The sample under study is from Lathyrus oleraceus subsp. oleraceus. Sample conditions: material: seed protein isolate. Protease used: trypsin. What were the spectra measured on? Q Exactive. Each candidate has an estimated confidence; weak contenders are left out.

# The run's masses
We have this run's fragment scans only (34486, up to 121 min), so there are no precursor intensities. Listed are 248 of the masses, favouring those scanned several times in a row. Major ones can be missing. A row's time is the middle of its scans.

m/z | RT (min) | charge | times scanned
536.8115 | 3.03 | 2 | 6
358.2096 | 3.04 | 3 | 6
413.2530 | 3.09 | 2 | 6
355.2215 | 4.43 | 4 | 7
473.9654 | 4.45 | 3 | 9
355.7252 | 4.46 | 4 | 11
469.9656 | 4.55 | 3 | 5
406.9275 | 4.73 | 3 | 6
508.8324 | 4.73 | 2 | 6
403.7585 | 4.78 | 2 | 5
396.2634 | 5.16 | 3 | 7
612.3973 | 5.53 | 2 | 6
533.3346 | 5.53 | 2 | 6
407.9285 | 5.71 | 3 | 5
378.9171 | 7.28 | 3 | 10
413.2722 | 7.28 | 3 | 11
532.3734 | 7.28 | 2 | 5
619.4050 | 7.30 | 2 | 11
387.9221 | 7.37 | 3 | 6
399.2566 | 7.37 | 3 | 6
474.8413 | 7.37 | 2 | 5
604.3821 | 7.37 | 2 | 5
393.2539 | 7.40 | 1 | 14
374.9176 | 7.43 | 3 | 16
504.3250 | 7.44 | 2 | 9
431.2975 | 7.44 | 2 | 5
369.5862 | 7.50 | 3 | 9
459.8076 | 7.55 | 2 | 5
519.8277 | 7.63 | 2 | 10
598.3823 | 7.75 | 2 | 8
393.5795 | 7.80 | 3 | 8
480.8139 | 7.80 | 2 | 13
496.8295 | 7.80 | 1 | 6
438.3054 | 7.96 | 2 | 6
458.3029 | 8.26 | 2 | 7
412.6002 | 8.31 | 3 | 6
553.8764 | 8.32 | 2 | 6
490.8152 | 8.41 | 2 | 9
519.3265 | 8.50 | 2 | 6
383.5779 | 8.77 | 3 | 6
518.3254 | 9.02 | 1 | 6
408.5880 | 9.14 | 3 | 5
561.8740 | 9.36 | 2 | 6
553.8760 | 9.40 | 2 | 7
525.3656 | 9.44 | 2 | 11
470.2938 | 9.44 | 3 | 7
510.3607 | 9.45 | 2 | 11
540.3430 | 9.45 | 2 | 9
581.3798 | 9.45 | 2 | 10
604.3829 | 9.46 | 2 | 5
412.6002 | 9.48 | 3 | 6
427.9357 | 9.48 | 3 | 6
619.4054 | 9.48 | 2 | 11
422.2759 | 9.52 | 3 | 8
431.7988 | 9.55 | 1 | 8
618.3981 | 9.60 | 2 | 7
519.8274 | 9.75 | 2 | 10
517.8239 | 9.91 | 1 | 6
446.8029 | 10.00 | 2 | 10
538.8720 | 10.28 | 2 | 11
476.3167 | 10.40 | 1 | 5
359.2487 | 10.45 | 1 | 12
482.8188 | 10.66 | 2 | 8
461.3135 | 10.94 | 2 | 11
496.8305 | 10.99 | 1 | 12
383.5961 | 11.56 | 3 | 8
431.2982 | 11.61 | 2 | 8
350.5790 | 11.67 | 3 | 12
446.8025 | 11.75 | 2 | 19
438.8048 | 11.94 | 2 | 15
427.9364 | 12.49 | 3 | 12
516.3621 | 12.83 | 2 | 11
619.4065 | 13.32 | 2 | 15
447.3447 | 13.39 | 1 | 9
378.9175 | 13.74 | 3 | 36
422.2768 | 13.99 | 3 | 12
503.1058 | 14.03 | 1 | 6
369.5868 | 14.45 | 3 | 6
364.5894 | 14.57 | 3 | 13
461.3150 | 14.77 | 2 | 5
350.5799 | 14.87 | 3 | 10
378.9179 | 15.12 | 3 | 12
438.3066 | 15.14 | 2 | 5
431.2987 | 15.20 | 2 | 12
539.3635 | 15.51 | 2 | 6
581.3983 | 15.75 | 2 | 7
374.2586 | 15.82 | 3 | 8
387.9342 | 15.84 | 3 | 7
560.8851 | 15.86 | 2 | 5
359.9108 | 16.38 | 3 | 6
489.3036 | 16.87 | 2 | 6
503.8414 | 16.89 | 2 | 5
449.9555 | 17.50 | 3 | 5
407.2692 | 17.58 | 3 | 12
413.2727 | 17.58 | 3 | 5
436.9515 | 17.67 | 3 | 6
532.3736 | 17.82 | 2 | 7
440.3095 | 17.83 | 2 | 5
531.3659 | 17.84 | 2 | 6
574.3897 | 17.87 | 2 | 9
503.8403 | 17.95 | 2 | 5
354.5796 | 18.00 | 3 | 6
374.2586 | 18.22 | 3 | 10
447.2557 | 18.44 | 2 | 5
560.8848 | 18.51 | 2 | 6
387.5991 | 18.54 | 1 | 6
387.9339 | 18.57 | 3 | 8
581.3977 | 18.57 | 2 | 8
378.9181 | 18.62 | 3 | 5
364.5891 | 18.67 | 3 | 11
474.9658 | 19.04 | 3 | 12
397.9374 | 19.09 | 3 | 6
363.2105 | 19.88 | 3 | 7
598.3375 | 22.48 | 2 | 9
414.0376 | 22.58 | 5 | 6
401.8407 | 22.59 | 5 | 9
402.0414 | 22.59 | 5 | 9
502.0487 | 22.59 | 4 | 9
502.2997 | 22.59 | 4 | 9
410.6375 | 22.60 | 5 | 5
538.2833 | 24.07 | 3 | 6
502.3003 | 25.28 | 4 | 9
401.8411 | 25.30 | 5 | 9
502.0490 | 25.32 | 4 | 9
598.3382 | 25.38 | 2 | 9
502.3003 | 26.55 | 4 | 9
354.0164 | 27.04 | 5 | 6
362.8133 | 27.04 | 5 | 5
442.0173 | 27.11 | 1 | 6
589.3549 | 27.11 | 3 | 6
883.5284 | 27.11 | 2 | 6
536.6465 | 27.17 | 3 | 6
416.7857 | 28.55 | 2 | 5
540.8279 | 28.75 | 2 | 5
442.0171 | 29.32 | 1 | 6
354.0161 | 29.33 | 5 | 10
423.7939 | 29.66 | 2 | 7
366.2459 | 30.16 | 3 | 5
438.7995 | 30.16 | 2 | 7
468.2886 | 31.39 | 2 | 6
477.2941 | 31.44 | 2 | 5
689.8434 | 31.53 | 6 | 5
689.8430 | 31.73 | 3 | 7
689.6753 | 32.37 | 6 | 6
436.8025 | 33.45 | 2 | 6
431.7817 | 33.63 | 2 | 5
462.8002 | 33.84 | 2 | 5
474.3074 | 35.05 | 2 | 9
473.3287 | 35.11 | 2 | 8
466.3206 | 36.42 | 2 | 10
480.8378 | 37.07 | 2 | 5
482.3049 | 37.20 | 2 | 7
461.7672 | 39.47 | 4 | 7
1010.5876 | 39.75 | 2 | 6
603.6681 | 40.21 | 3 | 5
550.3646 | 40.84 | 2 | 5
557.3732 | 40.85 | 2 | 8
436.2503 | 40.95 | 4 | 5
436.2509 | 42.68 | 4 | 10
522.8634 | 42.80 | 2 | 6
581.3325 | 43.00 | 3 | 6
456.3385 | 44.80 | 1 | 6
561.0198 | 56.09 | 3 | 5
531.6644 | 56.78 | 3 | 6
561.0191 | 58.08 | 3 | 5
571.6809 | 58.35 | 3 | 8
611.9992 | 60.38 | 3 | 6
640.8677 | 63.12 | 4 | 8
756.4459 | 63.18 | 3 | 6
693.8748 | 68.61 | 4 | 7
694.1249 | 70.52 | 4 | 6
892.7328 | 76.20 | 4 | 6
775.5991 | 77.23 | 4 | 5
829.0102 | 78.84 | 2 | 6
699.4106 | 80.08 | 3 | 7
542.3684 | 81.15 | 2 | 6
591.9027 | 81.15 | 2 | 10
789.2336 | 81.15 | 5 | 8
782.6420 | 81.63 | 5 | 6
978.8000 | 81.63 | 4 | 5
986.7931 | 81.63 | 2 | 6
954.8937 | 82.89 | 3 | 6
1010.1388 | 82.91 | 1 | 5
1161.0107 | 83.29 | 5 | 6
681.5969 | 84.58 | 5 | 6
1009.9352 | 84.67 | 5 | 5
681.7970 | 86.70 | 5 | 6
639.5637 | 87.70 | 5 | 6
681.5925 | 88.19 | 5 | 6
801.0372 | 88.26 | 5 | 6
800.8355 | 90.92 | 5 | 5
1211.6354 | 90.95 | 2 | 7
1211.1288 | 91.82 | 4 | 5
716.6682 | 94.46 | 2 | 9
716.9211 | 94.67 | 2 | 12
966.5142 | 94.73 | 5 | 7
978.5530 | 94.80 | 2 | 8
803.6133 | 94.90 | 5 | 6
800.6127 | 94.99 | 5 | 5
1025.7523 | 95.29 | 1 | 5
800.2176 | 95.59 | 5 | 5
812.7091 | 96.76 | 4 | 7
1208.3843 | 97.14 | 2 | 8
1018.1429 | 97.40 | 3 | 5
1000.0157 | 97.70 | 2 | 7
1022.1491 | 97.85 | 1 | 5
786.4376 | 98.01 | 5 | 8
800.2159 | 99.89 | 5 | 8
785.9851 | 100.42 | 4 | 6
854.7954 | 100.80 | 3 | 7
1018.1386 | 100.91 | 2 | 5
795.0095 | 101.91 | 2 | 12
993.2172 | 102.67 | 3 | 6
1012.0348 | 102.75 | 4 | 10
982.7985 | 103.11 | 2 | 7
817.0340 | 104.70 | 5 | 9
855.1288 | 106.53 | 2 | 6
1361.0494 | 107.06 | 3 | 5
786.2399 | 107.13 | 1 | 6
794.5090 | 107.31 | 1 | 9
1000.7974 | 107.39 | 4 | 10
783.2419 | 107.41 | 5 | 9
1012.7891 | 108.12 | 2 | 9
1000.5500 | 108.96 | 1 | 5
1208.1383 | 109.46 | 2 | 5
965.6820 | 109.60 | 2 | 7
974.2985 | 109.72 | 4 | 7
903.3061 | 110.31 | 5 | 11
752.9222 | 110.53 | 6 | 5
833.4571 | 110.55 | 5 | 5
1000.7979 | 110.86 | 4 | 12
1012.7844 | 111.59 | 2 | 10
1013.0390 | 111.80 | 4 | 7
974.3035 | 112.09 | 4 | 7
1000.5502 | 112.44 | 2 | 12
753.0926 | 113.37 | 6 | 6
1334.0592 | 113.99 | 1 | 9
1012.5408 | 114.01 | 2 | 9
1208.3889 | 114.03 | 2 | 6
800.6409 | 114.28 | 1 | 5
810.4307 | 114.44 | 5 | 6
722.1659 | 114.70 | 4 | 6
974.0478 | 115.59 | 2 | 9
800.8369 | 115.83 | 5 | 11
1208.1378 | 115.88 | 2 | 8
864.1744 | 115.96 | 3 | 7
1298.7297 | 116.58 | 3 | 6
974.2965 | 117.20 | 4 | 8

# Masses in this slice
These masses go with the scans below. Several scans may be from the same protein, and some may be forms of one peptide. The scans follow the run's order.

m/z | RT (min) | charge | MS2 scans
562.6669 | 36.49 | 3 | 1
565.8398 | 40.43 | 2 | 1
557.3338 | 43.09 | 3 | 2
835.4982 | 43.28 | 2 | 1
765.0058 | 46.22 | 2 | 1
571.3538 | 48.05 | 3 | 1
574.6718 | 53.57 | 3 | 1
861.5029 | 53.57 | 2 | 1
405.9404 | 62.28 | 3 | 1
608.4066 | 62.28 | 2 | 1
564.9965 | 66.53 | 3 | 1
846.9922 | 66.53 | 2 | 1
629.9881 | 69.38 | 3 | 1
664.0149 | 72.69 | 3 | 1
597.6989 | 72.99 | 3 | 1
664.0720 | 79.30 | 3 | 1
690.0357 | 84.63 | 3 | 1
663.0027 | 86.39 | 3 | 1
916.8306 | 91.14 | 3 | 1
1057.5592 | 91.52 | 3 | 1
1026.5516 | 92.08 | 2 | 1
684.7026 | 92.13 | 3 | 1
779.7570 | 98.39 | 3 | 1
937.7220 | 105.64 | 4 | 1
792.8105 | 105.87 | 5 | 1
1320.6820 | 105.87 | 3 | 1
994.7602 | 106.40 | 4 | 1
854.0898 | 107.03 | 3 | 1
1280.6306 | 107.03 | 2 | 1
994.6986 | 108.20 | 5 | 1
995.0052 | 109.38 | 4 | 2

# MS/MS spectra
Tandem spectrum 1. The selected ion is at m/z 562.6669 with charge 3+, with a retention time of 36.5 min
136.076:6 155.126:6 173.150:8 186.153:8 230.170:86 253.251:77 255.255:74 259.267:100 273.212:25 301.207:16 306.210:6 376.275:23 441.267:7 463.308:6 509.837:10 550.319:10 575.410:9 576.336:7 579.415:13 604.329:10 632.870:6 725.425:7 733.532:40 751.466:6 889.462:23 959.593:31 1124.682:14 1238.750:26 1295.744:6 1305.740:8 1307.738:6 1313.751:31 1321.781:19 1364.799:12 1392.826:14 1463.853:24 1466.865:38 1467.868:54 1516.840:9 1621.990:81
Labelled peaks: 376.28 -> y1+, 733.53 -> y2+, 509.84 -> y5++, 1238.75 -> y7+, 301.21 -> b1+, 1321.78 -> y8-CH4SO+, 441.27 -> b3-CH4SO+, 604.33 -> b4-CH4SO+, 889.46 -> b7-CH4SO+, 273.21 -> a1+, 136.08 -> Y immonium, 230.17 -> whole tag
Best hit: (+229.16)-AM(+15.99)GYLGDK(+229.16)K(+229.16) (confident)
From: Late embryogenesis abundant protein ECP63-like domain-containing protein (KIW84_062107, A0A9D5A5D8)

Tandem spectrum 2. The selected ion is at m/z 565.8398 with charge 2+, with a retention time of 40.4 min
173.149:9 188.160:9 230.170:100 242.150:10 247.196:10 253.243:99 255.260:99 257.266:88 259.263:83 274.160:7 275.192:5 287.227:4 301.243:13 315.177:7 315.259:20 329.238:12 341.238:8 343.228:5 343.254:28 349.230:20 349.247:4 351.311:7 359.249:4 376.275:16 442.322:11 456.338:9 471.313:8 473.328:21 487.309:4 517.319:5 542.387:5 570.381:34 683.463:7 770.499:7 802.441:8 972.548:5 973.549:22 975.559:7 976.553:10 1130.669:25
Labelled peaks: 802.44 -> y7+, 329.24 -> b1+, 442.32 -> b2+, 570.38 -> b3+, 683.46 -> b4+, 770.50 -> b5+, 301.24 -> a1+, 542.39 -> a3+, 1130.67 -> prec+, 230.17 -> whole tag
Best hit: (+229.16)-VLQISGER (probable)
From: SHSP domain-containing protein (KIW84_072971, A0A9D4VPL3)

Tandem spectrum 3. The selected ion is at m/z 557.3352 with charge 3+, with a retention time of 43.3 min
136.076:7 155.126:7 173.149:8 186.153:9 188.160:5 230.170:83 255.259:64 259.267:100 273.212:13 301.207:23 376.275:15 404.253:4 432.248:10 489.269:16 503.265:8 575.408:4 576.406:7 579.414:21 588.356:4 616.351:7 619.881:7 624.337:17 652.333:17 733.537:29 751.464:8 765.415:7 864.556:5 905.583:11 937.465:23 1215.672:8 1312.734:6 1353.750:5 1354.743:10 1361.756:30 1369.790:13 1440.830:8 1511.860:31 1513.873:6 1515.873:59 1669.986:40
Against scan 1, this peptide measures about 16.00 Da lighter. Recurring here: that scan's b1+, y1+ and y2+.
Labelled peaks: 376.28 -> y1+, 733.54 -> y2+, 905.58 -> y4+, 619.88 -> y7++, 1369.79 -> y8+, 301.21 -> b1+, 432.25 -> b2+, 489.27 -> b3+, 652.33 -> b4+, 765.42 -> b5+, 937.47 -> b7+, 273.21 -> a1+, 404.25 -> a2+, 624.34 -> a4+, 1669.99 -> prec+, 136.08 -> Y immonium, 230.17 -> whole tag
Best hit: (+229.16)-AMGYLGDK(+229.16)K(+229.16) (confident)
From: Late embryogenesis abundant protein ECP63-like domain-containing protein (KIW84_062107, A0A9D5A5D8)

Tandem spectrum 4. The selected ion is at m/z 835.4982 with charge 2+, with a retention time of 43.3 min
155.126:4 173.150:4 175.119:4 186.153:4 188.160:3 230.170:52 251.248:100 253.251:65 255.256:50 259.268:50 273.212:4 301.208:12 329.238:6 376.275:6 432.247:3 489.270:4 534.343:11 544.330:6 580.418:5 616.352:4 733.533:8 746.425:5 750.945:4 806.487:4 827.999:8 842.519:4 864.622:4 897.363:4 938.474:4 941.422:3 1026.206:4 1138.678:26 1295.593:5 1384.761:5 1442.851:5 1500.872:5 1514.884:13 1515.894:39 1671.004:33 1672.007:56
The same neutral mass as scan 3, at another charge and at about the same time. Shared peaks include scan 3's b1+, b2+, b3+, y1+ and y2+.
Labelled peaks: 376.28 -> y1+, 733.53 -> y2+, 301.21 -> b1+, 432.25 -> b2+, 489.27 -> b3+, 273.21 -> a1+, 230.17 -> whole tag
Best hit: (+229.16)-AMGYLGDK(+229.16)K(+229.16) (probable)
From: Late embryogenesis abundant protein ECP63-like domain-containing protein (KIW84_062107, A0A9D5A5D8)

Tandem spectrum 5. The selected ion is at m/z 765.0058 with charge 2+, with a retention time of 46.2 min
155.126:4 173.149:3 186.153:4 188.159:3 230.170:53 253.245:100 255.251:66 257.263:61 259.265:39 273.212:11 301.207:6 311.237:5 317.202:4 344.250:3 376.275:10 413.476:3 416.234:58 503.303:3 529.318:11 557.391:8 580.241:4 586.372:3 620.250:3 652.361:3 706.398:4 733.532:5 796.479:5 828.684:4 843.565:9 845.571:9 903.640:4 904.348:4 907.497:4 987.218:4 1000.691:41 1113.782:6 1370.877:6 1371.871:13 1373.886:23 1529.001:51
Labelled peaks: 376.28 -> y1+, 733.53 -> y2+, 903.64 -> y4+, 1000.69 -> y5+, 1113.78 -> y6+, 557.39 -> y6++, 301.21 -> b1+, 416.23 -> b2+, 529.32 -> b3+, 796.48 -> b6+, 273.21 -> a1+, 1529.00 -> prec+, 230.17 -> whole tag
Best hit: (+229.16)-ADLPGLK(+229.16)K(+229.16) (possible) or (+229.16)-ADIPGLK(+229.16)K(+229.16) (possible)
From: SHSP domain-containing protein (KIW84_072971, A0A9D4VPL3)

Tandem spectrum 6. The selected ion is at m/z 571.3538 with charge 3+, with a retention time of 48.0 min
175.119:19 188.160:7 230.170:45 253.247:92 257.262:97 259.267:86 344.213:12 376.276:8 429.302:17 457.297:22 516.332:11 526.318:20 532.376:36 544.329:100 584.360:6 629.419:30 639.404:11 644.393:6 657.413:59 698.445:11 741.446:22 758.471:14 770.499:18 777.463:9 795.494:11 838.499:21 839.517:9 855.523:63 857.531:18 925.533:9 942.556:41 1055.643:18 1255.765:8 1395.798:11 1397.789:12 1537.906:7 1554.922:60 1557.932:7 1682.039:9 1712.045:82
Labelled peaks: 376.28 -> y1+, 657.41 -> y4+, 770.50 -> y5+, 857.53 -> y6+, 855.52 -> b5+, 942.56 -> b6+, 1055.64 -> b7+, 639.40 -> y4-H2O+, 839.52 -> y6-H2O+, 838.50 -> b5-NH3+, 925.53 -> b6-NH3+, 1712.05 -> prec+, 230.17 -> whole tag
Best hit: (+229.16)-LINERSLSPPK(+229.16) (possible)

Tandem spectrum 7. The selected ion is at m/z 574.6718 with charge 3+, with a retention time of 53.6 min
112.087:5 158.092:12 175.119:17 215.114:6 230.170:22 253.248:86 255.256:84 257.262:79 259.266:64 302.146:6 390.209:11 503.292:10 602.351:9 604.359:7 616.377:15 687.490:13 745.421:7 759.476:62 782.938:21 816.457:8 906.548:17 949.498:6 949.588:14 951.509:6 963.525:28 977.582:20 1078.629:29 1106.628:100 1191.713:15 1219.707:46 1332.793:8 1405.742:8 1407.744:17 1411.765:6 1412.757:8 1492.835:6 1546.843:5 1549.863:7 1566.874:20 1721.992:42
Labelled peaks: 175.12 -> y1+, 390.21 -> y4+, 503.29 -> y5+, 616.38 -> y6+, 745.42 -> y7+, 816.46 -> y8+, 963.53 -> y9+, 759.48 -> b3+, 906.55 -> b4+, 977.58 -> b5+, 1106.63 -> b6+, 1219.71 -> b7+, 1332.79 -> b8+, 158.09 -> y1-NH3+, 215.11 -> y2-NH3+, 302.15 -> y3-NH3+, 949.59 -> a5+, 1078.63 -> a6+, 1191.71 -> a7+, 1721.99 -> prec+, 112.09 -> R-NH3 immonium, 230.17 -> whole tag
Best hit: (+229.16)-GK(+229.16)DFAELIASGR (confident)
From: Uncharacterized protein (KIW84_057178, A0A9D5AMG1)

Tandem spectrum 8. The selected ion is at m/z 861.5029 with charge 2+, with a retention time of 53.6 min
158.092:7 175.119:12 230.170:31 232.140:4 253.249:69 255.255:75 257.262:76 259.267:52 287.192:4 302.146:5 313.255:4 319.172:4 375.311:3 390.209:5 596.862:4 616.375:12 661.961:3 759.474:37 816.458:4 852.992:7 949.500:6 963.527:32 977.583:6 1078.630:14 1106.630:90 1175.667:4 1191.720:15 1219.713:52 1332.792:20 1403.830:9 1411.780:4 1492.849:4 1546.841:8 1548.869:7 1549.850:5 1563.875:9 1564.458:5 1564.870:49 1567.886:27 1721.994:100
The same neutral mass as scan 7, at another charge and at about the same time. The peaks in common include that scan's b6+, b7+, b8+, y1+, y4+, y6+, y8+ and y9+.
Labelled peaks: 175.12 -> y1+, 232.14 -> y2+, 319.17 -> y3+, 390.21 -> y4+, 616.38 -> y6+, 816.46 -> y8+, 963.53 -> y9+, 287.19 -> b1+, 759.47 -> b3+, 977.58 -> b5+, 1106.63 -> b6+, 1219.71 -> b7+, 1332.79 -> b8+, 1403.83 -> b9+, 158.09 -> y1-NH3+, 302.15 -> y3-NH3+, 1078.63 -> a6+, 1191.72 -> a7+, 852.99 -> prec-NH3++, 1721.99 -> prec+, 230.17 -> whole tag
Best hit: (+229.16)-GK(+229.16)DFAELIASGR (confident)
From: Uncharacterized protein (KIW84_057178, A0A9D5AMG1)

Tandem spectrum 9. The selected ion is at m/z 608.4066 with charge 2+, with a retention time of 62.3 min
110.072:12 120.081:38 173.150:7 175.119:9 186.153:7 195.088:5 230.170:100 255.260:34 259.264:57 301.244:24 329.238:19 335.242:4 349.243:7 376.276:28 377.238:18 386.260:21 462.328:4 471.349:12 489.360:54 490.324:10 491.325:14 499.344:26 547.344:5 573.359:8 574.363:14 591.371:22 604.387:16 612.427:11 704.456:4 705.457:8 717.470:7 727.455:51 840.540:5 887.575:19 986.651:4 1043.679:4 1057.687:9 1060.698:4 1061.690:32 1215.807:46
Labelled peaks: 376.28 -> y1+, 489.36 -> y2+, 604.39 -> y3+, 717.47 -> y4+, 887.58 -> y6+, 329.24 -> b1+, 386.26 -> b2+, 499.34 -> b3+, 612.43 -> b4+, 727.46 -> b5+, 840.54 -> b6+, 301.24 -> a1+, 471.35 -> a3+, 1215.81 -> prec+, 230.17 -> whole tag
Best hit: (+229.16)-VGLLDIK(+229.16) (confident)
From: Late embryogenesis abundant protein ECP63-like domain-containing protein (KIW84_062107, A0A9D5A5D8)

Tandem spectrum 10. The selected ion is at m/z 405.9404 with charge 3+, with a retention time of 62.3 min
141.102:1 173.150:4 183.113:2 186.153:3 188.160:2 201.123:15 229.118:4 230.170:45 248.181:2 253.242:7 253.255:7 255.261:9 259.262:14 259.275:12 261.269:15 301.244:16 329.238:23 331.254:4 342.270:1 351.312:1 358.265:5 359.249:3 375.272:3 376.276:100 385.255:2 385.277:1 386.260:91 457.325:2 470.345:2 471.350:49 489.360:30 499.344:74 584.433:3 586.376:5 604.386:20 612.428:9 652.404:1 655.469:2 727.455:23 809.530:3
Same neutral mass as scan 9, at another charge and at about the same time. The peaks in common include that scan's b1+, b2+, b3+, b4+, b5+, y1+, y2+ and y3+.
Labelled peaks: 376.28 -> y1+, 489.36 -> y2+, 604.39 -> y3+, 329.24 -> b1+, 386.26 -> b2+, 499.34 -> b3+, 612.43 -> b4+, 727.46 -> b5+, 359.25 -> y1-NH3+, 586.38 -> y3-H2O+, 301.24 -> a1+, 358.27 -> a2+, 471.35 -> a3+, 584.43 -> a4+, 201.12 -> internal LD-CO, 229.12 -> internal LD, 230.17 -> whole tag
Best hit: (+229.16)-VGLLDIK(+229.16) (confident)
From: Late embryogenesis abundant protein ECP63-like domain-containing protein (KIW84_062107, A0A9D5A5D8)

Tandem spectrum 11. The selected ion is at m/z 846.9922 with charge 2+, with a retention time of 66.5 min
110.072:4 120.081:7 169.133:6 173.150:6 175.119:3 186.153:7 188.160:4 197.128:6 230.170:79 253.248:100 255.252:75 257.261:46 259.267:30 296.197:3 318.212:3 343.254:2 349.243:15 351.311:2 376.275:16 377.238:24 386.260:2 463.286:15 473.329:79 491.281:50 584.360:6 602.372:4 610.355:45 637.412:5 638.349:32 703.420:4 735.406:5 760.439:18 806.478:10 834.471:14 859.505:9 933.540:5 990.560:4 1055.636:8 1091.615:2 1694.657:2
Labelled peaks: 376.28 -> y1+, 473.33 -> y2+, 602.37 -> y3+, 703.42 -> y4+, 760.44 -> y5+, 859.51 -> y6+, 1055.64 -> y8+, 377.24 -> b1+, 491.28 -> b2+, 638.35 -> b3+, 735.41 -> b4+, 834.47 -> b5+, 933.54 -> b6+, 990.56 -> b7+, 1091.62 -> b8+, 584.36 -> y3-H2O+, 349.24 -> a1+, 463.29 -> a2+, 610.36 -> a3+, 806.48 -> a5+, 169.13 -> internal PV-CO, 197.13 -> internal PV, 296.20 -> internal PVV, 120.08 -> F immonium, 230.17 -> whole tag
Best hit: (+229.16)-FNFPVVGTEPK(+229.16) (confident)
From: Spermatogenesis-associated protein 20-like TRX domain-containing protein (KIW84_031038, A0A9D4XUR5)

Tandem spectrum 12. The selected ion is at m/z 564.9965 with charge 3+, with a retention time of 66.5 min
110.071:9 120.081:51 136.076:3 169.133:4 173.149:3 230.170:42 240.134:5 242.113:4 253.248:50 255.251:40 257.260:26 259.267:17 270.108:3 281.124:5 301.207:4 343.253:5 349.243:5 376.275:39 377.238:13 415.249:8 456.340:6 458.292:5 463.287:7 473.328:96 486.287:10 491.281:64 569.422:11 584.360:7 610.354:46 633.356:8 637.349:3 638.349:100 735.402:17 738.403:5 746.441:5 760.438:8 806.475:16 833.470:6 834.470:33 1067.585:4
The same neutral mass as scan 11, at another charge and at about the same time. Recurring here: that scan's b1+, b2+, b3+, b4+, b5+, y1+, y2+ and y5+.
Labelled peaks: 376.28 -> y1+, 473.33 -> y2+, 760.44 -> y5+, 377.24 -> b1+, 491.28 -> b2+, 638.35 -> b3+, 735.40 -> b4+, 834.47 -> b5+, 584.36 -> y3-H2O+, 349.24 -> a1+, 463.29 -> a2+, 610.35 -> a3+, 806.48 -> a5+, 120.08 -> F immonium, 230.17 -> whole tag
Best hit: (+229.16)-FNFPVVGTEPK(+229.16) (confident)
From: Spermatogenesis-associated protein 20-like TRX domain-containing protein (KIW84_031038, A0A9D4XUR5)

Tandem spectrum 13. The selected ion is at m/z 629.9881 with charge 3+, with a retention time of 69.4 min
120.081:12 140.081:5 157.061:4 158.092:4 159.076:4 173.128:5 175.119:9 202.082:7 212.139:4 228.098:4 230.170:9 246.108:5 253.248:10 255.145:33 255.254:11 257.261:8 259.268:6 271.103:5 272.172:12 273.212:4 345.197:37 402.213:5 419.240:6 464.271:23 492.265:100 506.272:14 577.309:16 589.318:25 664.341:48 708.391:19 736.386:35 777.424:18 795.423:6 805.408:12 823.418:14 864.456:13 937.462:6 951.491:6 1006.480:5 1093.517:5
Labelled peaks: 175.12 -> y1+, 272.17 -> y2+, 419.24 -> y3+, 506.27 -> y4+, 577.31 -> y5+, 664.34 -> y6+, 777.42 -> y7+, 864.46 -> y8+, 951.49 -> y9+, 345.20 -> b1+, 492.27 -> b2+, 589.32 -> b3+, 736.39 -> b4+, 823.42 -> b5+, 937.46 -> b6+, 158.09 -> y1-NH3+, 255.15 -> y2-NH3+, 402.21 -> y3-NH3+, 805.41 -> b5-H2O+, 1006.48 -> b7-H2O+, 1093.52 -> b8-H2O+, 464.27 -> a2+, 708.39 -> a4+, 795.42 -> a5+, 159.08 -> internal SA, 202.08 -> internal SN, 228.10 -> internal SAS-H2O, 246.11 -> internal SAS, 120.08 -> F immonium, 230.17 -> whole tag
Best hit: (+229.16)-DFPFSNSSLSASFPR (confident)
From: SHSP domain-containing protein (KIW84_072971, A0A9D4VPL3)

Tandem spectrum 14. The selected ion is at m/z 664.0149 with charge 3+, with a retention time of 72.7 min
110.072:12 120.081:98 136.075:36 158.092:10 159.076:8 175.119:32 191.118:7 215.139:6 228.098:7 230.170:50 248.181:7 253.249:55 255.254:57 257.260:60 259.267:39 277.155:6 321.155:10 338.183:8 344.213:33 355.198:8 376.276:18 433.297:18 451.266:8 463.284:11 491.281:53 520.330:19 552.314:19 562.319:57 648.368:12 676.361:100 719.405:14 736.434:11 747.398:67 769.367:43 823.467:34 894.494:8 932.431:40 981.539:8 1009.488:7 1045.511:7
Labelled peaks: 175.12 -> y1+, 338.18 -> y2+, 451.27 -> y3+, 552.31 -> y4+, 736.43 -> y6+, 823.47 -> y7+, 981.54 -> y9+, 344.21 -> b1+, 491.28 -> b2+, 562.32 -> b3+, 676.36 -> b4+, 747.40 -> b5+, 1009.49 -> b7+, 158.09 -> y1-NH3+, 321.16 -> y2-NH3+, 648.37 -> y5-NH3+, 719.41 -> y6-NH3+, 463.28 -> a2+, 159.08 -> internal SA, 215.14 -> internal LT, 277.16 -> internal LY, 120.08 -> F immonium, 136.08 -> Y immonium, 230.17 -> whole tag
Best hit: (+229.16)-NFANAFDSASALTLYR (confident)
From: Cytochrome P450 (KIW84_045014, A0A9D4XK08)

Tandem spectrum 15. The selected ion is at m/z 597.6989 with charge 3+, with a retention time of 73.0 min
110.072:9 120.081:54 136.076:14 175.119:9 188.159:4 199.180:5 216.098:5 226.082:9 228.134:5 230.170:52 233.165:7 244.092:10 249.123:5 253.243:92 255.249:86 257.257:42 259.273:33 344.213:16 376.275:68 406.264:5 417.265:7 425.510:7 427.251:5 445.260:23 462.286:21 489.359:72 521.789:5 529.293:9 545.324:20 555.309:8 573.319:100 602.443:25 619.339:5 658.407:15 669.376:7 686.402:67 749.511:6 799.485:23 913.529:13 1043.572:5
Labelled peaks: 376.28 -> y1+, 489.36 -> y2+, 602.44 -> y3+, 749.51 -> y4+, 344.21 -> b1+, 445.26 -> b2+, 573.32 -> b3+, 686.40 -> b4+, 799.49 -> b5+, 913.53 -> b6+, 427.25 -> b2-H2O+, 555.31 -> b3-H2O+, 669.38 -> b4-NH3+, 417.27 -> a2+, 545.32 -> a3+, 658.41 -> a4+, 216.10 -> internal NE-CO, 226.08 -> internal NE-H2O, 228.13 -> internal LN, 244.09 -> internal NE, 120.08 -> F immonium, 230.17 -> whole tag
Best hit: (+229.16)-NTQLLNEFIIK(+229.16) (confident)
From: Cytochrome P450 (KIW84_045014, A0A9D4XK08)

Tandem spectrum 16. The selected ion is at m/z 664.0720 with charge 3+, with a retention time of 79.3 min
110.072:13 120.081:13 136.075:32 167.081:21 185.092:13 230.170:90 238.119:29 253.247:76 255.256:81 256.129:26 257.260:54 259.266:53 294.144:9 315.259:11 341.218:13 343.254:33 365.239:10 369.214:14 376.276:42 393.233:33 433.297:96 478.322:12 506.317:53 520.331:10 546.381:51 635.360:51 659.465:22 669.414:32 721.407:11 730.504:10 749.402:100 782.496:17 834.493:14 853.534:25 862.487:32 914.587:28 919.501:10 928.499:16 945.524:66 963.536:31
Labelled peaks: 376.28 -> y1+, 433.30 -> y2+, 546.38 -> y3+, 659.47 -> y4+, 730.50 -> y5+, 914.59 -> y7+, 393.23 -> b1+, 506.32 -> b2+, 635.36 -> b3+, 749.40 -> b4+, 862.49 -> b5+, 963.54 -> b6+, 945.52 -> b6-H2O+, 365.24 -> a1+, 478.32 -> a2+, 721.41 -> a4+, 834.49 -> a5+, 167.08 -> internal PS-H2O, 185.09 -> internal PS, 238.12 -> internal PSA-H2O, 256.13 -> internal PSA, 369.21 -> internal IPSA, 136.08 -> Y immonium, 230.17 -> whole tag
Best hit: (+229.16)-YIENITIPSALIGK(+229.16) (confident)
From: Vacuolar-sorting receptor 1 (BP80, P93484)

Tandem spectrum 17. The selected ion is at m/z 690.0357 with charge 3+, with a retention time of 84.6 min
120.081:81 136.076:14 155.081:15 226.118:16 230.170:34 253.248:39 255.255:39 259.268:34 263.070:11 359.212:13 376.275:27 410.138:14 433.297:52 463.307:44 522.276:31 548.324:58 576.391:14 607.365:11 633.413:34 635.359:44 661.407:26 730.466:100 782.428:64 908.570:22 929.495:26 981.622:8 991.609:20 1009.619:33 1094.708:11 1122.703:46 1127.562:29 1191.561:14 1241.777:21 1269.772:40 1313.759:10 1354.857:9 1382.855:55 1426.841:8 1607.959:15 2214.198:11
Labelled peaks: 376.28 -> y1+, 463.31 -> y2+, 576.39 -> y3+, 633.41 -> y4+, 730.47 -> y5+, 359.21 -> b1+, 522.28 -> b2+, 635.36 -> b3+, 782.43 -> b4+, 929.50 -> b5+, 1191.56 -> b7+, 1127.56 -> b7-CH4SO+, 607.37 -> a3+, 155.08 -> internal PG, 263.07 -> internal M(+15.99)D, 410.14 -> internal FM(+15.99)D, 120.08 -> F immonium, 136.08 -> Y immonium, 230.17 -> whole tag
Best hit: (+229.16)-EYIFFM(+15.99)DFPGLSK(+229.16) (confident)
From: SHSP domain-containing protein (KIW84_045663, A0A9D4XL88)

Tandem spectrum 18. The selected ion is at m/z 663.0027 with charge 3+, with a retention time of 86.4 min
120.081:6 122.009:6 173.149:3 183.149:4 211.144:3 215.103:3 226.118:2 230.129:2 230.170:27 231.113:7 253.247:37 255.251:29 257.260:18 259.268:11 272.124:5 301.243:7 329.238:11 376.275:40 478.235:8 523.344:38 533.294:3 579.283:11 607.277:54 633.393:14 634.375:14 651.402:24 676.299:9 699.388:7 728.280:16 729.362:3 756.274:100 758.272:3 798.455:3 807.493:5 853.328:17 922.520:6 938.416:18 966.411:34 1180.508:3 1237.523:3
Labelled peaks: 376.28 -> y1+, 523.34 -> y2+, 651.40 -> y3+, 807.49 -> y5+, 922.52 -> y6+, 329.24 -> b1+, 478.24 -> b2+, 607.28 -> b3+, 756.27 -> b4+, 853.33 -> b5+, 966.41 -> b6+, 1180.51 -> b8+, 1237.52 -> b9+, 633.39 -> y3-H2O+, 634.38 -> y3-NH3+, 301.24 -> a1+, 579.28 -> a3+, 728.28 -> a4+, 938.42 -> a6+, 183.15 -> internal PL-CO, 211.14 -> internal PL, 215.10 -> internal VD, 272.12 -> internal VDG, 120.08 -> F immonium, 230.17 -> whole tag
Best hit: [+229.1629]-VC[+45.9877]EC[+45.9877]PLVDGVQFK[+229.1629] (probable)
From: Vacuolar-sorting receptor 1 (BP80, P93484)

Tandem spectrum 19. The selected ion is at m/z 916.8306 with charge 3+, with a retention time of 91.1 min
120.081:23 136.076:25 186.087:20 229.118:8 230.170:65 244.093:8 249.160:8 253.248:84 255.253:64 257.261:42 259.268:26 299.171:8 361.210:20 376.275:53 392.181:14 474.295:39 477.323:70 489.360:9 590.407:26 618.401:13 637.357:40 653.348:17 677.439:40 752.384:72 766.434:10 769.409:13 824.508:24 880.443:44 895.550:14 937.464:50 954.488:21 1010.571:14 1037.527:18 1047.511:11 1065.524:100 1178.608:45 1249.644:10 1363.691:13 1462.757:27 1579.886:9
Labelled peaks: 376.28 -> y1+, 477.32 -> y2+, 590.41 -> y3+, 677.44 -> y4+, 824.51 -> y5+, 895.55 -> y6+, 1010.57 -> y7+, 361.21 -> b1+, 474.30 -> b2+, 637.36 -> b3+, 752.38 -> b4+, 880.44 -> b5+, 937.46 -> b6+, 1065.52 -> b7+, 1178.61 -> b8+, 1249.64 -> b9+, 1363.69 -> b10+, 1462.76 -> b11+, 1047.51 -> b7-H2O+, 1037.53 -> a7+, 186.09 -> internal QG, 229.12 -> internal LD, 244.09 -> internal DQ, 299.17 -> internal GQL, 392.18 -> internal LYD, 120.08 -> F immonium, 136.08 -> Y immonium, 230.17 -> whole tag
Best hit: (+229.16)-MLYDQGQLANVYLDAFSITK(+229.16) (confident)
From: Spermatogenesis-associated protein 20-like TRX domain-containing protein (KIW84_031038, A0A9D4XUR5)

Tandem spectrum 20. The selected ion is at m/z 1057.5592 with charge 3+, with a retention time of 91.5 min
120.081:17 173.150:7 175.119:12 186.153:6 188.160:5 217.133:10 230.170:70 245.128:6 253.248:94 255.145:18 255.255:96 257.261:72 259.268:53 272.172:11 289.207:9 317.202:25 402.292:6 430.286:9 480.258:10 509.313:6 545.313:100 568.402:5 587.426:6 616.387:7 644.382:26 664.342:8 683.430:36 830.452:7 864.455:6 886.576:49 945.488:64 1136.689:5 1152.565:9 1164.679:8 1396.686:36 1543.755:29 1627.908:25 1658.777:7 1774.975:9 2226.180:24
Against scan 13, the neutral mass is about 1282.71 Da heavier. Recurring here: that scan's y1+, y2+, y6+ and y8+. Moved by the same mass: that scan's b1+ to 1627.91 (b10+ here), b2+ to 1774.98 (b11+ here).
Labelled peaks: 175.12 -> y1+, 272.17 -> y2+, 664.34 -> y6+, 864.46 -> y8+, 1152.57 -> y11+, 1396.69 -> y13+, 1543.76 -> y14+, 1658.78 -> y15+, 2226.18 -> y18+, 317.20 -> b1+, 430.29 -> b2+, 545.31 -> b3+, 644.38 -> b4+, 945.49 -> b6+, 1627.91 -> b10+, 1774.98 -> b11+, 255.15 -> y2-NH3+, 245.13 -> y4-NH3++, 289.21 -> a1+, 402.29 -> a2+, 616.39 -> a4+, 568.40 -> internal PLK(+229.16), 683.43 -> internal DPLK(+229.16), 120.08 -> F immonium, 230.17 -> whole tag
Best hit: (+229.16)-SLDVWDPLK(+229.16)DFPFSNSSLSASFPR (confident)
From: SHSP domain-containing protein (KIW84_072971, A0A9D4VPL3)

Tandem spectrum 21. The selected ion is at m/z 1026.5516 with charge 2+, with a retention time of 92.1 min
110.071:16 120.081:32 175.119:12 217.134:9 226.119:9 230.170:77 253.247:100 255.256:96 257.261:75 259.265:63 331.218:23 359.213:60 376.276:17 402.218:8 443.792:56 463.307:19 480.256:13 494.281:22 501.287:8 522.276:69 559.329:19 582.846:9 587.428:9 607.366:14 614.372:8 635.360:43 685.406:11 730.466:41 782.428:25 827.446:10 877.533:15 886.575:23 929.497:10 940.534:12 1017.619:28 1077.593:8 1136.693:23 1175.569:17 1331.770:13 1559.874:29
Compared with scan 17, the neutral mass is about 16.00 Da lighter. Shared peaks include that scan's b1+, b2+, b3+, b4+, b5+, y1+, y2+ and y5+. Shifted by that mass: that scan's b7+ to 1175.57.
Labelled peaks: 376.28 -> y1+, 463.31 -> y2+, 730.47 -> y5+, 877.53 -> y6+, 359.21 -> b1+, 522.28 -> b2+, 635.36 -> b3+, 782.43 -> b4+, 929.50 -> b5+, 1175.57 -> b7+, 331.22 -> a1+, 494.28 -> a2+, 607.37 -> a3+, 120.08 -> F immonium, 230.17 -> whole tag
Best hit: (+229.16)-EYIFFMDFPGLSK(+229.16) (confident)
From: SHSP domain-containing protein (KIW84_045663, A0A9D4XL88)

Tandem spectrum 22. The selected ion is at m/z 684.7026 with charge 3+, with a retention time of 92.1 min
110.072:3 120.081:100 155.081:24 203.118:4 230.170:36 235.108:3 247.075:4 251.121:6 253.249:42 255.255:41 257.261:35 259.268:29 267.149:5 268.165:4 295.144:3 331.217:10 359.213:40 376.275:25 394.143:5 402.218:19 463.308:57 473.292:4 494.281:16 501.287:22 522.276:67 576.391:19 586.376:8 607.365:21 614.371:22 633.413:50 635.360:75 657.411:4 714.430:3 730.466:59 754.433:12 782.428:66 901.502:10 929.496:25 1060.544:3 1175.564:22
The same neutral mass as scan 21, in a different charge state and at about the same time. Shared peaks include that scan's b2+, b3+, b4+, b5+, b7+, y1+, y2+ and y5+.
Labelled peaks: 376.28 -> y1+, 463.31 -> y2+, 576.39 -> y3+, 633.41 -> y4+, 730.47 -> y5+, 359.21 -> b1+, 522.28 -> b2+, 635.36 -> b3+, 782.43 -> b4+, 929.50 -> b5+, 1060.54 -> b6+, 1175.56 -> b7+, 331.22 -> a1+, 494.28 -> a2+, 607.37 -> a3+, 754.43 -> a4+, 901.50 -> a5+, 155.08 -> internal PG, 247.08 -> internal MD, 267.15 -> internal FF-CO, 268.17 -> internal PGL, 295.14 -> internal FF, 394.14 -> internal FMD, 120.08 -> F immonium, 230.17 -> whole tag
Best hit: (+229.16)-EYIFFMDFPGLSK(+229.16) (confident)
From: SHSP domain-containing protein (KIW84_045663, A0A9D4XL88)

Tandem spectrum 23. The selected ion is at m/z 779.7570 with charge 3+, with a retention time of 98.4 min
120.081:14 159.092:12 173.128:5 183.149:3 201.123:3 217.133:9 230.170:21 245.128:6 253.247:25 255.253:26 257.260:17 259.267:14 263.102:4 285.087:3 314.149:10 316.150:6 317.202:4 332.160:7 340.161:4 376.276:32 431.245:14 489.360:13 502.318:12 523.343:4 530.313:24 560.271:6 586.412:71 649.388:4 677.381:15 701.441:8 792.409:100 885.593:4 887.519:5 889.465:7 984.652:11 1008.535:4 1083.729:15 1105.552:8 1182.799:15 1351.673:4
Labelled peaks: 376.28 -> y1+, 489.36 -> y2+, 586.41 -> y3+, 701.44 -> y4+, 887.52 -> y5+, 317.20 -> b1+, 431.25 -> b2+, 530.31 -> b3+, 677.38 -> b4+, 792.41 -> b5+, 889.47 -> b6+, 1351.67 -> b10+, 1105.55 -> b8-H2O+, 502.32 -> a3+, 649.39 -> a4+, 173.13 -> internal SL-CO, 201.12 -> internal SL, 217.13 -> internal PF-CO, 245.13 -> internal PF, 263.10 -> internal FD, 314.15 -> internal PFS-H2O, 316.15 -> internal SLD, 332.16 -> internal PFS, 560.27 -> internal PFSLD, 120.08 -> F immonium, 159.09 -> W immonium, 230.17 -> whole tag
Best hit: (+229.16)-SNVFDPFSLDVWDPLK(+229.16) (confident)
From: SHSP domain-containing protein (KIW84_072971, A0A9D4VPL3)

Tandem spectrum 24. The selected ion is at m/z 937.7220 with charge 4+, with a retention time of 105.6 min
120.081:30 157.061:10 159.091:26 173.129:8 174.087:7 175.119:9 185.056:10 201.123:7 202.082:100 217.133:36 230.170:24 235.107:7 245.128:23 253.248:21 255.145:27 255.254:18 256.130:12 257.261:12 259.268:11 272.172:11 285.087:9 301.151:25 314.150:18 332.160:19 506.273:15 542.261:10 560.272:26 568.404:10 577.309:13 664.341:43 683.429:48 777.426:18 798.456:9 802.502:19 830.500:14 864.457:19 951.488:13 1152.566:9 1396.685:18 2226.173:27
Compared with scan 20, the neutral mass is about 577.20 Da heavier. The peaks in common include that scan's y1+, y2+, y6+, y8+, y11+, y13+ and y18+.
Labelled peaks: 175.12 -> y1+, 272.17 -> y2+, 506.27 -> y4+, 577.31 -> y5+, 664.34 -> y6+, 777.43 -> y7+, 864.46 -> y8+, 951.49 -> y9+, 1152.57 -> y11+, 1396.69 -> y13+, 2226.17 -> y18+, 202.08 -> b2+, 301.15 -> b3+, 255.15 -> y2-NH3+, 245.13 -> y4-NH3++, 185.06 -> b2-NH3+, 174.09 -> a2+, 173.13 -> internal SL-CO, 201.12 -> internal SL, 235.11 -> internal FS, 314.15 -> internal PFS-H2O, 332.16 -> internal PFS, 560.27 -> internal PFSLD, 568.40 -> internal PLK(+229.16), 683.43 -> internal DPLK(+229.16), 830.50 -> internal PLK(+229.16)DF, 120.08 -> F immonium, 159.09 -> W immonium, 230.17 -> whole tag
Best hit: SNVFDPFSLDVWDPLK(+229.16)DFPFSNSSLSASFPR (probable)
From: SHSP domain-containing protein (KIW84_072971, A0A9D4VPL3)

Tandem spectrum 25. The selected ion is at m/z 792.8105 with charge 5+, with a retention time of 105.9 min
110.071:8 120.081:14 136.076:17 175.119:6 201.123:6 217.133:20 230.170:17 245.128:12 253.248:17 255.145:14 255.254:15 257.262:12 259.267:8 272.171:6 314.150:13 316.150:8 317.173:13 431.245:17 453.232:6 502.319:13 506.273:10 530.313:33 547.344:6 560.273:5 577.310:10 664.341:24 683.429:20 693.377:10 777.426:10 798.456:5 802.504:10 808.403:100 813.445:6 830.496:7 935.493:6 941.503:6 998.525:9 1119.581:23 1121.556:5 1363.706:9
Labelled peaks: 175.12 -> y1+, 272.17 -> y2+, 506.27 -> y4+, 577.31 -> y5+, 664.34 -> y6+, 777.43 -> y7+, 935.49 -> y9+, 1119.58 -> y11+, 1363.71 -> y13+, 431.25 -> b2+, 530.31 -> b3+, 693.38 -> b4+, 808.40 -> b5+, 255.15 -> y2-NH3+, 245.13 -> y4-NH3++, 1121.56 -> b8-H2O+, 502.32 -> a3+, 201.12 -> internal SL, 316.15 -> internal SLD, 560.27 -> internal PFSLD, 683.43 -> internal DPLK(+229.16), 830.50 -> internal PLK(+229.16)DF, 120.08 -> F immonium, 136.08 -> Y immonium, 230.17 -> whole tag
Best hit: (+229.16)-SNVYDPFSLDVWDPLK(+229.16)DFPFPSSALSASFPR (probable)
From: a variant or close relative of SHSP domain-containing protein (KIW84_072971, A0A9D4VPL3)

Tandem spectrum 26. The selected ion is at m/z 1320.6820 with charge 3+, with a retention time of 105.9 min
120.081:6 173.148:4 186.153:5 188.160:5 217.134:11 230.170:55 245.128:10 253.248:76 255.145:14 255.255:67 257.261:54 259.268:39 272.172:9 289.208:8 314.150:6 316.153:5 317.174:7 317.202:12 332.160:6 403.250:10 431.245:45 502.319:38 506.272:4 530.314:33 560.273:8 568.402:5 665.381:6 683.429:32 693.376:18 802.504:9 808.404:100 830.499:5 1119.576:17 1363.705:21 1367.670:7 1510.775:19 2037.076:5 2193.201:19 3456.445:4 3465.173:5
The same neutral mass as scan 25, in a different charge state and at about the same time. Shared peaks include that scan's b2+, b3+, b4+, b5+, y2+, y4+, y11+ and y13+.
Labelled peaks: 272.17 -> y2+, 506.27 -> y4+, 1119.58 -> y11+, 1363.71 -> y13+, 1510.78 -> y14+, 2193.20 -> y18+, 317.20 -> b1+, 431.25 -> b2+, 530.31 -> b3+, 693.38 -> b4+, 808.40 -> b5+, 1367.67 -> b10+, 255.15 -> y2-NH3+, 245.13 -> y4-NH3++, 289.21 -> a1+, 403.25 -> a2+, 502.32 -> a3+, 665.38 -> a4+, 314.15 -> internal PFS-H2O, 316.15 -> internal SLD, 332.16 -> internal PFS, 560.27 -> internal PFSLD, 568.40 -> internal PLK(+229.16), 683.43 -> internal DPLK(+229.16), 830.50 -> internal PLK(+229.16)DF, 120.08 -> F immonium, 230.17 -> whole tag
Best hit: (+229.16)-SNVYDPFSLDVWDPLK(+229.16)DFPFPSSALSASFPR (probable)
From: a variant or close relative of SHSP domain-containing protein (KIW84_072971, A0A9D4VPL3)

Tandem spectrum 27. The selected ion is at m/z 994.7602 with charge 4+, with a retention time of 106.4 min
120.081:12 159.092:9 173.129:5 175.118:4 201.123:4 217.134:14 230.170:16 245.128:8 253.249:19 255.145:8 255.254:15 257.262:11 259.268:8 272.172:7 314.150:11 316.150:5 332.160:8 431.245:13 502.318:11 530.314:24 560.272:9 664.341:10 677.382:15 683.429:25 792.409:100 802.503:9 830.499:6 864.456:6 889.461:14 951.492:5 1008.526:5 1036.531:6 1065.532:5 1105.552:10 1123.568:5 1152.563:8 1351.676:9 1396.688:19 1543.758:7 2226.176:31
Labelled peaks: no ion series assigned
Best hit: unidentified

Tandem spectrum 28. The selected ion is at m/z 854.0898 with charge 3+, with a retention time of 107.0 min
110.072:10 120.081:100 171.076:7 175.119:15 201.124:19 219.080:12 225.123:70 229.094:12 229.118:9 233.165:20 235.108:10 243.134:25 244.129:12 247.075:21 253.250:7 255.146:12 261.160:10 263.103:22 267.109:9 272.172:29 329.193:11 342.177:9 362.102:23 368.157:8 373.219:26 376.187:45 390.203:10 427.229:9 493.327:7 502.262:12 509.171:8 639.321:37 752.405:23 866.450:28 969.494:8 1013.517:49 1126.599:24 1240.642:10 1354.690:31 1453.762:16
Labelled peaks: 175.12 -> y1+, 272.17 -> y2+, 373.22 -> y3+, 502.26 -> y4+, 639.32 -> y5+, 752.41 -> y6+, 866.45 -> y7+, 1013.52 -> y8+, 1126.60 -> y9+, 1240.64 -> y10+, 1354.69 -> y11+, 1453.76 -> y12+, 243.13 -> b2+, 390.20 -> b3+, 255.15 -> y2-NH3+, 225.12 -> b2-H2O+, 201.12 -> internal LS, 219.08 -> internal DM-CO, 229.09 -> internal NN, 229.12 -> internal DL, 233.17 -> internal LF-CO, 235.11 -> internal FD-CO, 244.13 -> internal SGV, 247.08 -> internal DM, 261.16 -> internal LF, 263.10 -> internal FD, 267.11 -> internal HE, 342.18 -> internal NNL, 362.10 -> internal DMD, 368.16 -> internal HET, 376.19 -> internal LFD, 427.23 -> internal VVNN, 509.17 -> internal FDMD, 110.07 -> H immonium, 120.08 -> F immonium
Best hit: (+42.01)-SLFDMDLSGVVNNLFNLHETPR (confident)
From: SHSP domain-containing protein (KIW84_045663, A0A9D4XL88)

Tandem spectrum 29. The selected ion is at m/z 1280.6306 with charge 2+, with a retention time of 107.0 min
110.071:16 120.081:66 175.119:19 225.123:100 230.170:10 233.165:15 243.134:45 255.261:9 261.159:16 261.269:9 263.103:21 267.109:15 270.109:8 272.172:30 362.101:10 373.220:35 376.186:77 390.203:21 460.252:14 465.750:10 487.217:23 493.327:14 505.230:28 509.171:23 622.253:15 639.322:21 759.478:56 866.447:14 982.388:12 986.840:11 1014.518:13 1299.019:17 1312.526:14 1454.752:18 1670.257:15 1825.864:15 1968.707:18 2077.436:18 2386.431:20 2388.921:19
Same neutral mass as scan 28, in a different charge state and at about the same time. Shared peaks include scan 28's b2+, b3+, y1+, y2+, y3+, y5+ and y7+.
Labelled peaks: 175.12 -> y1+, 272.17 -> y2+, 373.22 -> y3+, 639.32 -> y5+, 866.45 -> y7+, 243.13 -> b2+, 390.20 -> b3+, 505.23 -> b4+, 225.12 -> b2-H2O+, 487.22 -> b4-H2O+, 233.17 -> internal LF-CO, 261.16 -> internal LF, 263.10 -> internal FD, 267.11 -> internal HE, 362.10 -> internal DMD, 376.19 -> internal LFD, 509.17 -> internal FDMD, 110.07 -> H immonium, 120.08 -> F immonium
Best hit: (+42.01)-SLFDMDLSGVVNNLFNLHETPR (probable)
From: SHSP domain-containing protein (KIW84_045663, A0A9D4XL88)

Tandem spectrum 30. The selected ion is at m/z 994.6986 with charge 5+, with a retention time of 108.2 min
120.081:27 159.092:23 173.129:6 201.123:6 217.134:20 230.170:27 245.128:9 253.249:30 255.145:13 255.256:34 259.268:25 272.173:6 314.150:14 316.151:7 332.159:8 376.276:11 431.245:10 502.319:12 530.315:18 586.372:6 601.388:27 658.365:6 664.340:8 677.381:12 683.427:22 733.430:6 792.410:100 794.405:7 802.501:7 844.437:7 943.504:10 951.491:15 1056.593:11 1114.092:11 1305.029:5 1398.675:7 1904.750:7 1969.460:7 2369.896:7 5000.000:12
Labelled peaks: 431.25 -> b2+, 530.32 -> b3+, 677.38 -> b4+, 792.41 -> b5+, 502.32 -> a3+, 314.15 -> internal PFS-H2O, 316.15 -> internal SLD, 332.16 -> internal PFS, 586.37 -> internal LK(+229.16)D, 683.43 -> internal DPLK(+229.16), 120.08 -> F immonium, 159.09 -> W immonium, 230.17 -> whole tag
Best hit: (+229.16)-SNVFDPFSLDVWDPLK(+229.16)DFPFSN(+0.98)SSLSASFPRENSAFVSTR (unlikely) or (+229.16)-SNVFDPFSLDVWDPLK(+229.16)DFPFSNSSLSASFPREN(+0.98)SAFVSTR (unlikely) or (+229.16)-SNVFDPFSLDVWDPLK(+229.16)DFPFSNSSLSASFPRENSAFVSTR as its M+1 isotope (unlikely)
From: SHSP domain-containing protein (KIW84_072971, A0A9D4VPL3), if the peptide is right

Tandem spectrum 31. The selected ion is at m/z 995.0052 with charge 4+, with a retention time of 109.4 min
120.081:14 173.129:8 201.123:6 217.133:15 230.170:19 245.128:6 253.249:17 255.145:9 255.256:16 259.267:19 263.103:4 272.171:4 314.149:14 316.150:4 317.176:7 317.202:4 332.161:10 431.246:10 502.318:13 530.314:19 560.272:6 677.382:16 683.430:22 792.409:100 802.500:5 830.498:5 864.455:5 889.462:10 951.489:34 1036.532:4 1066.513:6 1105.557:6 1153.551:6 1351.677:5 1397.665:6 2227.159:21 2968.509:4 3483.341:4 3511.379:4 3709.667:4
Against scan 24, the neutral mass is about 229.13 Da heavier. Shared peaks include that scan's y2+, y8+ and y9+.
Labelled peaks: 272.17 -> y2+, 864.46 -> y8+, 951.49 -> y9+, 317.20 -> b1+, 431.25 -> b2+, 530.31 -> b3+, 677.38 -> b4+, 792.41 -> b5+, 889.46 -> b6+, 1036.53 -> b7+, 1351.68 -> b10+, 255.15 -> y2-NH3+, 245.13 -> y4-NH3++, 1105.56 -> b8-H2O+, 502.32 -> a3+, 173.13 -> internal SL-CO, 201.12 -> internal SL, 263.10 -> internal FD, 314.15 -> internal PFS-H2O, 316.15 -> internal SLD, 332.16 -> internal PFS, 560.27 -> internal PFSLD, 683.43 -> internal DPLK(+229.16), 830.50 -> internal PLK(+229.16)DF, 120.08 -> F immonium, 230.17 -> whole tag
Best hit: (+229.16)-SNVFDPFSLDVWDPLK(+229.16)DFPFSNSSLSASFPR (probable)
From: SHSP domain-containing protein (KIW84_072971, A0A9D4VPL3)

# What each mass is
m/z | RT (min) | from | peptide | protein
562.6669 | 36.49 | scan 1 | (+229.16)-AM(+15.99)GYLGDK(+229.16)K(+229.16) | Late embryogenesis abundant protein ECP63-like domain-containing protein (A0A9D5A5D8)
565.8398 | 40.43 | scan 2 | (+229.16)-VLQISGER | SHSP domain-containing protein (A0A9D4VPL3)
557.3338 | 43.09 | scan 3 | (+229.16)-AMGYLGDK(+229.16)K(+229.16) | Late embryogenesis abundant protein ECP63-like domain-containing protein (A0A9D5A5D8)
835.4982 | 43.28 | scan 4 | (+229.16)-AMGYLGDK(+229.16)K(+229.16) | Late embryogenesis abundant protein ECP63-like domain-containing protein (A0A9D5A5D8)
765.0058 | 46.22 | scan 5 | (+229.16)-ADLPGLK(+229.16)K(+229.16) (I or L uncertain) | SHSP domain-containing protein (A0A9D4VPL3)
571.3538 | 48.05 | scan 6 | (+229.16)-LINERSLSPPK(+229.16) (only a guess) | -
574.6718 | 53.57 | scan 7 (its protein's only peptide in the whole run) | (+229.16)-GK(+229.16)DFAELIASGR | Uncharacterized protein (A0A9D5AMG1) (rests on one peptide)
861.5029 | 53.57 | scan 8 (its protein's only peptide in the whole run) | (+229.16)-GK(+229.16)DFAELIASGR | Uncharacterized protein (A0A9D5AMG1) (rests on one peptide)
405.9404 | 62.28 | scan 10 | (+229.16)-VGLLDIK(+229.16) | Late embryogenesis abundant protein ECP63-like domain-containing protein (A0A9D5A5D8)
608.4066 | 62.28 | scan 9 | (+229.16)-VGLLDIK(+229.16) | Late embryogenesis abundant protein ECP63-like domain-containing protein (A0A9D5A5D8)
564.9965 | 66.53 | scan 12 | (+229.16)-FNFPVVGTEPK(+229.16) | Spermatogenesis-associated protein 20-like TRX domain-containing protein (A0A9D4XUR5)
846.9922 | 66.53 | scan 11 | (+229.16)-FNFPVVGTEPK(+229.16) | Spermatogenesis-associated protein 20-like TRX domain-containing protein (A0A9D4XUR5)
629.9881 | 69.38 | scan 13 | (+229.16)-DFPFSNSSLSASFPR | SHSP domain-containing protein (A0A9D4VPL3)
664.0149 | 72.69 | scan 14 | (+229.16)-NFANAFDSASALTLYR | Cytochrome P450 (A0A9D4XK08)
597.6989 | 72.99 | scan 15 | (+229.16)-NTQLLNEFIIK(+229.16) | Cytochrome P450 (A0A9D4XK08)
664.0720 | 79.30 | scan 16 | (+229.16)-YIENITIPSALIGK(+229.16) | BP80
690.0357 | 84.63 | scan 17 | (+229.16)-EYIFFM(+15.99)DFPGLSK(+229.16) | SHSP domain-containing protein (A0A9D4XL88)
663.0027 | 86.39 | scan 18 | [+229.1629]-VC[+45.9877]EC[+45.9877]PLVDGVQFK[+229.1629] | BP80
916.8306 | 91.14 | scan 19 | (+229.16)-MLYDQGQLANVYLDAFSITK(+229.16) | Spermatogenesis-associated protein 20-like TRX domain-containing protein (A0A9D4XUR5)
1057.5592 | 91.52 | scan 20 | (+229.16)-SLDVWDPLK(+229.16)DFPFSNSSLSASFPR | SHSP domain-containing protein (A0A9D4VPL3)
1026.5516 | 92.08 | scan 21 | (+229.16)-EYIFFMDFPGLSK(+229.16) | SHSP domain-containing protein (A0A9D4XL88)
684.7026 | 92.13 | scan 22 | (+229.16)-EYIFFMDFPGLSK(+229.16) | SHSP domain-containing protein (A0A9D4XL88)
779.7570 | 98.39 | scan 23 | (+229.16)-SNVFDPFSLDVWDPLK(+229.16) | SHSP domain-containing protein (A0A9D4VPL3)
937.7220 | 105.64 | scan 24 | SNVFDPFSLDVWDPLK(+229.16)DFPFSNSSLSASFPR | SHSP domain-containing protein (A0A9D4VPL3)
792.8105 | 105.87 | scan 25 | (+229.16)-SNVYDPFSLDVWDPLK(+229.16)DFPFPSSALSASFPR | a variant or close relative of SHSP domain-containing protein (A0A9D4VPL3)
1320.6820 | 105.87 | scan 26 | (+229.16)-SNVYDPFSLDVWDPLK(+229.16)DFPFPSSALSASFPR | a variant or close relative of SHSP domain-containing protein (A0A9D4VPL3)
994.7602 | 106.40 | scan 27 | unlabelled | -
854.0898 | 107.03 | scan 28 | (+42.01)-SLFDMDLSGVVNNLFNLHETPR | SHSP domain-containing protein (A0A9D4XL88)
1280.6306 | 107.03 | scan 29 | (+42.01)-SLFDMDLSGVVNNLFNLHETPR | SHSP domain-containing protein (A0A9D4XL88)
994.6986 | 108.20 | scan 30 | (+229.16)-SNVFDPFSLDVWDPLK(+229.16)DFPFSN(+0.98)SSLSASFPRENSAFVSTR (only a guess) | SHSP domain-containing protein (A0A9D4VPL3), if the peptide is right
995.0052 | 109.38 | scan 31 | (+229.16)-SNVFDPFSLDVWDPLK(+229.16)DFPFSNSSLSASFPR | SHSP domain-containing protein (A0A9D4VPL3)

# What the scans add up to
- Scans 1, 3, 4, 9 and 10: 2 peptides of Late embryogenesis abundant protein ECP63-like domain-containing protein (KIW84_062107, A0A9D5A5D8). These scans cover residues 244-252 and 365-371 of its 373 residues.
- Scans 2, 5, 13, 20, 23, 24, 25, 26 and 31: 7 peptides of SHSP domain-containing protein (KIW84_072971, A0A9D4VPL3) or of its close relatives. Scan 30 may belong here too.
- Scans 11, 12 and 19: 2 peptides of Spermatogenesis-associated protein 20-like TRX domain-containing protein (KIW84_031038, A0A9D4XUR5). These scans cover residues 326-345 and 517-527 of its 792 residues.
- Scans 14 and 15: 2 peptides of Cytochrome P450 (KIW84_045014, A0A9D4XK08). These scans cover residues 202-217 and 240-250 of its 502 residues.
- Scans 16 and 18: 2 peptides of Vacuolar-sorting receptor 1 (BP80, P93484). These scans cover residues 140-153 and 441-453 of its 623 residues.
- Scans 17, 21, 22, 28 and 29: 2 peptides of SHSP domain-containing protein (KIW84_045663, A0A9D4XL88). These scans cover residues 2-23 and 47-59 of its 148 residues.